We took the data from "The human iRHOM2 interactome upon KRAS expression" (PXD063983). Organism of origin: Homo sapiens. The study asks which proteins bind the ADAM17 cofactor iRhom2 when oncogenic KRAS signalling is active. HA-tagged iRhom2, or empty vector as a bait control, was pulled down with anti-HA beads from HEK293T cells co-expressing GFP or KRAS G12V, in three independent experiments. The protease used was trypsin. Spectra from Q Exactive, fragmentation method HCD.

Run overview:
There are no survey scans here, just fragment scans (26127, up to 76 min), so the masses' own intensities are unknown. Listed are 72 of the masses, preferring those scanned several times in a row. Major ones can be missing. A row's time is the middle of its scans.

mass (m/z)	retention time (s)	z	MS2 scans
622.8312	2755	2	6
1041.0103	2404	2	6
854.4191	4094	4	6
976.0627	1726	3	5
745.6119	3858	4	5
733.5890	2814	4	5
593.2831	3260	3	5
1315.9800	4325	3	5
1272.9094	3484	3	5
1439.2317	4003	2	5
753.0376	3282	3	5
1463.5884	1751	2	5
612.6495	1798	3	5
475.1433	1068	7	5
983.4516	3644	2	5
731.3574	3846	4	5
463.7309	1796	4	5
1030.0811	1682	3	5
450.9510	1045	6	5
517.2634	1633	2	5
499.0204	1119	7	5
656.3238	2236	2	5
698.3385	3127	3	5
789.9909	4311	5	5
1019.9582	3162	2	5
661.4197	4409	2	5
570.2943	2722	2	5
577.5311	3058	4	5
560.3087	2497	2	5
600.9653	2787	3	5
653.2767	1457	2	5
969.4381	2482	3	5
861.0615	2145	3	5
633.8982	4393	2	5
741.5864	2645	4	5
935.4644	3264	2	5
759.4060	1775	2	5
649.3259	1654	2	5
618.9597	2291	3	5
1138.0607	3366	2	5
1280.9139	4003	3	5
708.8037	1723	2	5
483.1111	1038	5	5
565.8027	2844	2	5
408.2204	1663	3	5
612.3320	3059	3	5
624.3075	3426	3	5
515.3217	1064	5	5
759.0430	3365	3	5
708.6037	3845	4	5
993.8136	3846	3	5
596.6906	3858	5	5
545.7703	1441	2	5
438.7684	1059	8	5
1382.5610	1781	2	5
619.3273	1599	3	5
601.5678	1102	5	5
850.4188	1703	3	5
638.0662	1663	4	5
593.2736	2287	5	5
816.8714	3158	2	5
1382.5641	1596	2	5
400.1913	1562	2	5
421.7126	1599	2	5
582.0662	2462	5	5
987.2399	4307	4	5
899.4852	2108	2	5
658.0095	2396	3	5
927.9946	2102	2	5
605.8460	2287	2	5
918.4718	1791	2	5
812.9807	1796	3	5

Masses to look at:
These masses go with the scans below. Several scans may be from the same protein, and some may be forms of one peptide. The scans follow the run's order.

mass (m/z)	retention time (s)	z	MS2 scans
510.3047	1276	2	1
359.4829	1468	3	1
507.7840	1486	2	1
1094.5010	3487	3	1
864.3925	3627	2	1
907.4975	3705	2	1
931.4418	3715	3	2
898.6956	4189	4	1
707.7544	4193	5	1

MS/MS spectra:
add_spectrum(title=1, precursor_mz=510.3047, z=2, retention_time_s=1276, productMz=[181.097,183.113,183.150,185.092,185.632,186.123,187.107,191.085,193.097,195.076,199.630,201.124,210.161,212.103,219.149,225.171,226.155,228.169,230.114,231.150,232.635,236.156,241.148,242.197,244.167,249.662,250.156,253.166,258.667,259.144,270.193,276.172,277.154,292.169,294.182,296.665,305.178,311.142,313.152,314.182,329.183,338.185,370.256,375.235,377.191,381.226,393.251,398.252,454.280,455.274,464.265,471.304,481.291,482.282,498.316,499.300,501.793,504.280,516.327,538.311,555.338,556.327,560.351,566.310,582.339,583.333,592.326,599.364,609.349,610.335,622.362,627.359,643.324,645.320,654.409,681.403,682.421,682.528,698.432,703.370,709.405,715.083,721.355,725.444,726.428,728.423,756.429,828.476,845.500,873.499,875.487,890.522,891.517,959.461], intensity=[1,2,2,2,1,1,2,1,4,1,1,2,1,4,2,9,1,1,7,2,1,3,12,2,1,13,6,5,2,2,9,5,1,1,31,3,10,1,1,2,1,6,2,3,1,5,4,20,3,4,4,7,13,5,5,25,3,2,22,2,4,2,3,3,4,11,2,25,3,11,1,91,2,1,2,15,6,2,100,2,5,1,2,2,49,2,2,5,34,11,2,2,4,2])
Interpreted peaks:
- 294.182: y2 +FK
- 393.251: y3 +V
- 622.362: y5 +TQ
- 270.193: b2 +RL
- 398.252: b3 +Q
- 499.300: b4 +T
- 250.156: b4++
- 627.359: b5 +Q
- 314.182: b5++
- 726.428: b6 +V
- 873.499: b7 +F
- 276.172: y2-H2O
- 277.154: y2-NH3
- 504.280: y4-NH3
- 253.166: b2-NH3
- 381.226: b3-NH3
- 481.291: b4-H2O
- 241.148: b4-H2O++
- 609.349: b5-H2O
- 610.335: b5-NH3
- 305.178: b5-H2O++
- 709.405: b6-NH3
- 242.197: a2
- 370.256: a3
- 471.304: a4
- 599.364: a5
- 698.432: a6
- 845.500: a7
- 501.793: prec-NH3++
- 212.103: QT-H2O internal
- 230.114: QT internal
- 329.183: TQV internal
Interpretation: RLQTQVFK, very high

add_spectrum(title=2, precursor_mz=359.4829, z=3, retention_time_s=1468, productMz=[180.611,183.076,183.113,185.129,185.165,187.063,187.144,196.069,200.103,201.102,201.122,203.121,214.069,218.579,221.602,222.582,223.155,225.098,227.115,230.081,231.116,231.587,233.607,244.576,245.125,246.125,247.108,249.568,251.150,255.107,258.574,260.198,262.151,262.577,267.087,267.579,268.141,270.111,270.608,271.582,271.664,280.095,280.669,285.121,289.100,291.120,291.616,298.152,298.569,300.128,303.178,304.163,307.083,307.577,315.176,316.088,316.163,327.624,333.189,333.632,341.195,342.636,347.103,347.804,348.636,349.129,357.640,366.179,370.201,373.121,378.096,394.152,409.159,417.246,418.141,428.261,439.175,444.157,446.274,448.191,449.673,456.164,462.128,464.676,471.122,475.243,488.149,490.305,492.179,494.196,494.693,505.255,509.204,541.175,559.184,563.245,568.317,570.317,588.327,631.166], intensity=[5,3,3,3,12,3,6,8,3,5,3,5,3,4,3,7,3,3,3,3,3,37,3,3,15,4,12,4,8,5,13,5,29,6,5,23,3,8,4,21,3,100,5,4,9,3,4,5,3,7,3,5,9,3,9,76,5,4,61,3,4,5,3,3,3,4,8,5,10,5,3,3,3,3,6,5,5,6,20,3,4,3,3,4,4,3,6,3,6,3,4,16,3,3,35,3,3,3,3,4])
Interpreted peaks:
- 262.151: y2 +SR
- 333.189: y3 +A
- 446.274: y4 +I
- 300.128: y5++ +D[Cation:Ca]
- 357.640: y6++ +D
- 439.175: y7++ +Y
- 200.103: b2 +AQ
- 631.166: b5 +YDD[Cation:Ca]
- 245.125: y2-NH3
- 315.176: y3-H2O
- 316.163: y3-NH3
- 428.261: y4-H2O
- 291.120: y5-H2O++
- 291.616: y5-NH3++
- 348.636: y6-H2O++
- 349.129: y6-NH3++
- 494.196: y8-H2O++
- 494.693: y8-NH3++
- 183.076: b2-NH3
Interpretation: AQYDDIASR and a calcium ion in place of two protons (+37.947 Da), position not fixed by the fragments, high

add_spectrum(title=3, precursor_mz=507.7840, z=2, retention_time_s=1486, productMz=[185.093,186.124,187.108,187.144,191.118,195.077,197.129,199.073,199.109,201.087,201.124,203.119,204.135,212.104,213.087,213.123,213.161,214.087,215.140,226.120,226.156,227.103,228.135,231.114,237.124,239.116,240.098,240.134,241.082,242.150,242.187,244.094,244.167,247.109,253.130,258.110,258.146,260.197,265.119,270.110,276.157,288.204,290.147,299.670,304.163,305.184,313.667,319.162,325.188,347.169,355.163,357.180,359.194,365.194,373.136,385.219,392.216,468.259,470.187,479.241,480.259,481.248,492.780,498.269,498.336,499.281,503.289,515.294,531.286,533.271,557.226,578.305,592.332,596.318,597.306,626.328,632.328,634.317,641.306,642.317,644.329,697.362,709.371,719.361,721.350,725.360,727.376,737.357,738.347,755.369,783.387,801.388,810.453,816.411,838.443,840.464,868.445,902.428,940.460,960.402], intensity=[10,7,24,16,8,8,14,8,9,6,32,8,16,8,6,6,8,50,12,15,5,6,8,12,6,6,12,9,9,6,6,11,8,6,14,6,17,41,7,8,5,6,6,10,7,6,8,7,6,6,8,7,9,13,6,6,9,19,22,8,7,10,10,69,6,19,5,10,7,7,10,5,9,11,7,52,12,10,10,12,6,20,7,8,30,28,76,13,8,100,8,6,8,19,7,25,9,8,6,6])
Interpreted peaks:
- 260.197: y2 +LK
- 632.328: y5 +DQE
- 498.269: b4
- 626.328: b5 +Q
- 313.667: b5++
- 755.369: b6 +E
- 868.445: b7 +L
- 242.187: y2-H2O
- 499.281: y4-H2O
- 253.130: b2-NH3
- 480.259: b4-H2O
- 481.248: b4-NH3
- 737.357: b6-H2O
- 738.347: b6-NH3
- 727.376: a6
- 840.464: a7
- 357.180: LDQ internal
- 373.136: DQE internal
- 385.219: RLD internal
Interpretation: [Delta:H(2)C(2)]-SRLDQELK, high

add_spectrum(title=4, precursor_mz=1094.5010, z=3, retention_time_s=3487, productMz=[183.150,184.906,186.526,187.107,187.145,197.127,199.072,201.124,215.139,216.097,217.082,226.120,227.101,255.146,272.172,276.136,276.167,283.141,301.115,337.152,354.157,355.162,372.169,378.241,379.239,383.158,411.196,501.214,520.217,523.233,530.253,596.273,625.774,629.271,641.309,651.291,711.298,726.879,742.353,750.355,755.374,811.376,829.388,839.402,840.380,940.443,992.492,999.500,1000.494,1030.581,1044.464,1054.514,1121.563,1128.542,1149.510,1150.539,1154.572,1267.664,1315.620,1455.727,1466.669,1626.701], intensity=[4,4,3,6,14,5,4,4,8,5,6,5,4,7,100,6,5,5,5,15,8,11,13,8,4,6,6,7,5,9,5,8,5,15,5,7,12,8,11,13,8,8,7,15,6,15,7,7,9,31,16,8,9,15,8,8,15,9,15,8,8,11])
Interpreted peaks:
- 272.172: y2 +PR
- 1315.620: y11
- 372.169: b3 +AYH
- 501.214: b4 +E
- 629.271: b5 +Q
- 742.353: b6 +L
- 829.388: b7 +S
- 999.500: b9 +VA
- 1128.542: b10 +E
- 255.146: y2-NH3
- 354.157: b3-H2O
- 811.376: b7-H2O
- 283.141: PAN internal
- 641.309: PANQMV internal
- 1000.494: b9 iso1
Interpretation: AYHEQLSVAEITN[Deamidated]AC[Carbamidomethyl]FEPANQMVKC[Carbamidomethyl]DPR as its M+2 isotope, moderate; alternatively AYHEQLSVAEITNAC[Carbamidomethyl]FEPANQMVKC[Carbamidomethyl]DPR as its M+3 isotope, very low
The extra dalton could be deamidation or an isotope peak.

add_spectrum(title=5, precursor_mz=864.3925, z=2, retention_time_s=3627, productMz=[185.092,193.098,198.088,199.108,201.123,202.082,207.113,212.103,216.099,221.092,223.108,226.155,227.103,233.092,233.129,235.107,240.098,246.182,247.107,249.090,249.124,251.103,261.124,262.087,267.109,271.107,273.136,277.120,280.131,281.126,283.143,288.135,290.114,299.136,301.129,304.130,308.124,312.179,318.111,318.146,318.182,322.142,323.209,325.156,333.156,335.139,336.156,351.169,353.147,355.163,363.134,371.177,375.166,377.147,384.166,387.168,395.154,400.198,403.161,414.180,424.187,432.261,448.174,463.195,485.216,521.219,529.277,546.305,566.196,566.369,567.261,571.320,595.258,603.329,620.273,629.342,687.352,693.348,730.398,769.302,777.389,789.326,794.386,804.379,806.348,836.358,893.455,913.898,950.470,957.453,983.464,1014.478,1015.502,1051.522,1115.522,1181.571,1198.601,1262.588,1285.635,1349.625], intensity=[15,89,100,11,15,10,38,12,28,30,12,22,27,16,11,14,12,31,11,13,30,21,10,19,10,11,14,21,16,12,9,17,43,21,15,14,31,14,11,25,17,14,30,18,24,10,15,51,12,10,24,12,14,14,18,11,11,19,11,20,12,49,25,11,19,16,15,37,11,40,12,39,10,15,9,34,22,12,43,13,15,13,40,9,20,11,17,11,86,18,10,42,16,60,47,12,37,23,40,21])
Interpreted peaks: no assignments
Interpretation: no reliable match

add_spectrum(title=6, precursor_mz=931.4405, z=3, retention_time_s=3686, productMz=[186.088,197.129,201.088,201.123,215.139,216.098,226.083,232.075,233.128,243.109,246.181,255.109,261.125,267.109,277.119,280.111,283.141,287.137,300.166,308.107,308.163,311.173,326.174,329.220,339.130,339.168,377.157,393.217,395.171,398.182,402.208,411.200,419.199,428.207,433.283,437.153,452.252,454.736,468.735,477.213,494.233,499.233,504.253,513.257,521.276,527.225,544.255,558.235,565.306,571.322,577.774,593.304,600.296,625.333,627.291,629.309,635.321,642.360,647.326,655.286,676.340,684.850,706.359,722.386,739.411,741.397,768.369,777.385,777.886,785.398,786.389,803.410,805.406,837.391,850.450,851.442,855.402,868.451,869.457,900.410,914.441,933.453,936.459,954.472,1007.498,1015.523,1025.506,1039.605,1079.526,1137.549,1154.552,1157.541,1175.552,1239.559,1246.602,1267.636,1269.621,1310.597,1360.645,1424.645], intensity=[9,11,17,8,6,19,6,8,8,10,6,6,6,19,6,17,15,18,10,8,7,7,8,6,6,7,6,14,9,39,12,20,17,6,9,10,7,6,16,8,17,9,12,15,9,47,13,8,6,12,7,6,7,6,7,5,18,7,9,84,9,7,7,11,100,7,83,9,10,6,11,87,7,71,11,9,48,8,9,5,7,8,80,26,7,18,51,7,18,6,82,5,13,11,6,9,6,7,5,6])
Interpreted peaks:
- 246.181: y2 +VK
- 393.217: y3 +M[Oxidation]
- 521.276: y4 +Q
- 635.321: y5 +N
- 706.359: y6 +A
- 803.410: y7 +P
- 402.208: y7++
- 1079.526: y9 +FE
- 1239.559: y10 +C[Carbamidomethyl]
- 1310.597: y11 +A
- 1424.645: y12 +N
- 261.125: b2 +[Delta:H(2)C(2)]-AY
- 398.182: b3 +H
- 527.225: b4 +E
- 655.286: b5 +Q
- 768.369: b6 +L
- 855.402: b7 +S
- 428.207: b7++
- 954.472: b8 +V
- 1025.506: b9 +A
- 513.257: b9++
- 1154.552: b10 +E
- 577.774: b10++
- 1267.636: b11 +I
- 684.850: b12++ +T
- 777.385: b14++ +NA
- 329.220: y3-CH4SO
- 504.253: y4-NH3
- 571.322: y5-CH4SO
- 642.360: y6-CH4SO
- 739.411: y7-CH4SO
- 786.389: y7-NH3
- 868.451: y8-CH4SO
- 914.441: y8-H2O
- 1015.523: y9-CH4SO
- 1175.552: y10-CH4SO
- 1360.645: y12-CH4SO
- 243.109: b2-H2O
- 255.109: b4-H2O++
- 837.391: b7-H2O
- 419.199: b7-H2O++
- 936.459: b8-H2O
- 468.735: b8-H2O++
- 1007.498: b9-H2O
- 676.340: b12-NH3++
- 233.128: a2
- 499.233: a4
- 627.291: a5
- 186.088: NA internal
- 197.129: IT-H2O internal
- 201.088: AE internal
- 201.123: LS internal
- 215.139: IT internal
- 216.098: TN internal
- 232.075: AC[Carbamidomethyl] internal
- 267.109: HE internal
- 277.119: FE internal
- 280.111: C[Carbamidomethyl]F-CO internal
- 283.141: PAN internal
- 287.137: TNA internal
- 308.107: C[Carbamidomethyl]F internal
- 377.157: HEQ-H2O internal
- 395.171: HEQ internal
- 411.200: PANQ internal
- 437.153: C[Carbamidomethyl]FE internal
- 558.235: YHEQ internal
- 777.886: b14++ iso1
- 869.457: y8-CH4SO iso1
Interpretation: [Delta:H(2)C(2)]-AYHEQLSVAEITNAC[Carbamidomethyl]FEPANQM[Oxidation]VK, high

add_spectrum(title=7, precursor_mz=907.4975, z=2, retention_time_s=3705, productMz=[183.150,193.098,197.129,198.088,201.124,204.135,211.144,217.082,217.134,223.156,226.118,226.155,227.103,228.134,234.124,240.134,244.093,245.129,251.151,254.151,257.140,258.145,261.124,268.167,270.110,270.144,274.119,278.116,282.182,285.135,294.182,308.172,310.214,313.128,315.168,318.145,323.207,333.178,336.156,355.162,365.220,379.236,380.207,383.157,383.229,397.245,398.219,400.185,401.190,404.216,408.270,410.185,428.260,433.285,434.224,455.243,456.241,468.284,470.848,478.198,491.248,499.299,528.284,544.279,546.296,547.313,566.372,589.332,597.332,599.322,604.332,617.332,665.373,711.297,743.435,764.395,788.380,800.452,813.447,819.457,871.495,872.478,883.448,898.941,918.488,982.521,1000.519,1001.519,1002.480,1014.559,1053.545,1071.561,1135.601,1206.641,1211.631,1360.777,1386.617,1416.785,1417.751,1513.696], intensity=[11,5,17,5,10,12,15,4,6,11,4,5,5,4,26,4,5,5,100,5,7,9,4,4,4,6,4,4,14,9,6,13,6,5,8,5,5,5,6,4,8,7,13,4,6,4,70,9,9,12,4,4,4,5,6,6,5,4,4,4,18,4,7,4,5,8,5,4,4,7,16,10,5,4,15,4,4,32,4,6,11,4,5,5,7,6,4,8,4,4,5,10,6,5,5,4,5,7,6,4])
Interpreted peaks:
- 204.135: y1 +K[Carbamidomethyl]
- 333.178: y2 +E
- 404.216: y3 +A
- 491.248: y4 +S
- 604.332: y5 +I
- 800.452: y7 +PV
- 871.495: y8 +A
- 1135.601: y10 +TY
- 1206.641: y11 +A
- 1416.785: y13 +PL
- 251.151: b2 +IH
- 398.219: b3 +F
- 315.168: y2-H2O
- 380.207: b3-H2O
- 223.156: a2
- 268.167: APV internal
- 282.182: PLA internal
- 310.214: PVI internal
- 318.145: ATY-H2O internal
- 336.156: ATY internal
- 383.229: PLAT internal
- 397.245: PVIS internal
- 468.284: PVISA internal
- 546.296: PLATY internal
- 617.332: PLATYA internal
Interpretation: IHFPLATYAPVISAEK[Carbamidomethyl], moderate

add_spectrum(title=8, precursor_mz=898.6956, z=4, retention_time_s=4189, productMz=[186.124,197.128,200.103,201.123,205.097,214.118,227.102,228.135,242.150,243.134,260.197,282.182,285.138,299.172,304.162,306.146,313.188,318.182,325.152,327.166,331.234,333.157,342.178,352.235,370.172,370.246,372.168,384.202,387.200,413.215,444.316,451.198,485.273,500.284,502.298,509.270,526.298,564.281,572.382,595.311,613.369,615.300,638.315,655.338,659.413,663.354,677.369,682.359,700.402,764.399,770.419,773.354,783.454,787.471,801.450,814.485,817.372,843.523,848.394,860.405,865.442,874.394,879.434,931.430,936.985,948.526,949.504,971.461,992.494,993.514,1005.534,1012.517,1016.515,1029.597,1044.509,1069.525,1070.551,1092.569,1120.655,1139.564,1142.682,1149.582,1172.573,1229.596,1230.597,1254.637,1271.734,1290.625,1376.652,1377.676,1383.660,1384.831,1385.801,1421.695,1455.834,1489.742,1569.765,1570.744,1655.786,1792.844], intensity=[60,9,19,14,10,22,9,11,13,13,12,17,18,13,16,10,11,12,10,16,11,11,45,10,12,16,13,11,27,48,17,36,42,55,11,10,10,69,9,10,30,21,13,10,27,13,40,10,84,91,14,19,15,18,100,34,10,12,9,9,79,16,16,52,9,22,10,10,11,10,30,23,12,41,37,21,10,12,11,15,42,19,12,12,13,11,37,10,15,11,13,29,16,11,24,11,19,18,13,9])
Interpreted peaks:
- 304.162: y2 +ER
- 451.198: y3 +M[Oxidation]
- 564.281: y4 +L
- 677.369: y5 +L
- 764.399: y6 +S
- 865.442: y7 +T
- 1012.517: y8 +F
- 1069.525: y9 +G
- 860.405: y17++
- 370.246: b3 +K[Carbamidomethyl]LA
- 485.273: b4 +D
- 773.354: b6 +QC[Carbamidomethyl]
- 874.394: b7 +T
- 931.430: b8 +G
- 1044.509: b9 +L
- 1172.573: b10 +Q
- 1229.596: b11 +G
- 615.300: b11++
- 1376.652: b12 +F
- 1489.742: b13 +L
- 936.985: b16++ +VFH
- 1139.564: b21++
- 1290.625: b25++
- 387.200: y3-CH4SO
- 500.284: y4-CH4SO
- 613.369: y5-CH4SO
- 700.402: y6-CH4SO
- 801.450: y7-CH4SO
- 1005.534: y9-CH4SO
- 1092.569: y10-CH4SO
- 1421.695: y15-CH4SO
- 282.182: b2-NH3
- 352.235: b3-H2O
- 595.311: b5-H2O
- 1016.515: a9
- 299.172: GLQ internal
- 306.146: GFT internal
- 318.182: GFL internal
- 333.157: QGF internal
- 372.168: FHS internal
- 384.202: VFH internal
- 1230.597: b11 iso1
Interpretation: K[Carbamidomethyl]LADQC[Carbamidomethyl]TGLQGFLVFHSFGGGTGSGFTSLLM[Oxidation]ER, low; alternatively [Carbamidomethyl]-KLADQC[Carbamidomethyl]TGLQGFLVFHSFGGGTGSGFTSLLM[Oxidation]ER, very low
Same sequence; the site is what is uncertain.

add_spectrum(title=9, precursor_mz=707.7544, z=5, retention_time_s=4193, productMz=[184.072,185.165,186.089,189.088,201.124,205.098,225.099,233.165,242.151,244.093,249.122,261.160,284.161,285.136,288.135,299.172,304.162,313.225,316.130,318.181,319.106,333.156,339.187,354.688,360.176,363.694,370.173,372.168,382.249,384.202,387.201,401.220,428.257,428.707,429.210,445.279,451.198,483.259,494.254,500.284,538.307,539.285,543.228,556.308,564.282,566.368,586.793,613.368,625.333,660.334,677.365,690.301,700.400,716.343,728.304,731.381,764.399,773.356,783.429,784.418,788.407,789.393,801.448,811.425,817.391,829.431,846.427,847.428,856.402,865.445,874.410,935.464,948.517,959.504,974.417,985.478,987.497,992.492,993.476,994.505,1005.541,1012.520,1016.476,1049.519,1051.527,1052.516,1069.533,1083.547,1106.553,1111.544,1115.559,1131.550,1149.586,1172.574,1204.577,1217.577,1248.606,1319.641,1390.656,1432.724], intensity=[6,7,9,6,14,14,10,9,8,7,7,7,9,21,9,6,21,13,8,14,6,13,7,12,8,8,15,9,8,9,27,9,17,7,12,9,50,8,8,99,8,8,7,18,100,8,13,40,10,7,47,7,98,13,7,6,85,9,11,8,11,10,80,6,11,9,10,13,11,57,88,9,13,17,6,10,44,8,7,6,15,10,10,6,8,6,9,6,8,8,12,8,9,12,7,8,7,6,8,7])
Interpreted peaks:
- 304.162: y2 +ER
- 451.198: y3 +M[Oxidation]
- 564.282: y4 +L
- 677.365: y5 +L
- 339.187: y5++
- 764.399: y6 +S
- 865.445: y7 +T
- 1012.520: y8 +F
- 1069.533: y9 +G
- 313.225: b3 +KLA
- 428.257: b4 +D
- 556.308: b5 +Q
- 716.343: b6 +C[Carbamidomethyl]
- 817.391: b7 +T
- 874.410: b8 +G
- 987.497: b9 +L
- 494.254: b9++
- 1115.559: b10 +Q
- 1172.574: b11 +G
- 586.793: b11++
- 1319.641: b12 +F
- 660.334: b12++
- 1432.724: b13 +L
- 387.201: y3-CH4SO
- 500.284: y4-CH4SO
- 613.368: y5-CH4SO
- 700.400: y6-CH4SO
- 801.448: y7-CH4SO
- 847.428: y7-H2O
- 948.517: y8-CH4SO
- 994.505: y8-H2O
- 1005.541: y9-CH4SO
- 1051.527: y9-H2O
- 1052.516: y9-NH3
- 1149.586: y11-CH4SO
- 993.476: y19-H2O++
- 538.307: b5-H2O
- 539.285: b5-NH3
- 856.402: b8-H2O
- 428.707: b8-H2O++
- 789.393: a7
- 959.504: a9
- 186.089: QG internal
- 189.088: TS internal
- 201.124: SL internal
- 205.098: GF internal
- 225.099: HS internal
- 233.165: FL-CO internal
- 242.151: LQ internal
- 244.093: DQ internal
- 249.122: FT internal
- 261.160: FL internal
- 285.136: FH internal
- 299.172: GLQ internal
- 318.181: GFL internal
- 319.106: C[Carbamidomethyl]TG internal
- 333.156: QGF internal
- 372.168: FHS internal
- 384.202: VFH internal
Interpretation: KLADQC[Carbamidomethyl]TGLQGFLVFHSFGGGTGSGFTSLLM[Oxidation]ER, very high

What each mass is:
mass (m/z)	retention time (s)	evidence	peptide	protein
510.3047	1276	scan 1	RLQTQVFK	RPS9
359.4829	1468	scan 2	AQYDDIASR, carrying a calcium ion in place of two protons (+37.947 Da) at an undetermined site	-
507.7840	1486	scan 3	[Delta:H(2)C(2)]-SRLDQELK	RPS9
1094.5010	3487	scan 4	AYHEQLSVAEITN[Deamidated]AC[Carbamidomethyl]FEPANQMVKC[Carbamidomethyl]DPR as its M+2 isotope (uncertain)	TUBA1B (or a close relative)
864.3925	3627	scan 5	unknown	-
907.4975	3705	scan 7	IHFPLATYAPVISAEK[Carbamidomethyl] (uncertain)	TUBA1B (or a close relative), if the peptide is right
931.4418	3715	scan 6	[Delta:H(2)C(2)]-AYHEQLSVAEITNAC[Carbamidomethyl]FEPANQM[Oxidation]VK	TUBA1B (or a close relative)
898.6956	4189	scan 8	K[Carbamidomethyl]LADQC[Carbamidomethyl]TGLQGFLVFHSFGGGTGSGFTSLLM[Oxidation]ER (site uncertain)	TUBA1B (or a close relative)
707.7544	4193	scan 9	KLADQC[Carbamidomethyl]TGLQGFLVFHSFGGGTGSGFTSLLM[Oxidation]ER	TUBA1B (or a close relative)

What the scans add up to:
- Scans 1 and 3: 2 peptides of Small ribosomal subunit protein uS4 (RPS9, P46781). These scans cover residues 23-30 and 109-116 of its 194 residues.
- Scans 4, 6, 8 and 9: 3 peptides of Tubulin alpha-1B chain (TUBA1B, P68363). These scans cover residues 124-156 and 281-308 of its 451 residues. Each could also come from a close relative. Scan 7 may belong here too.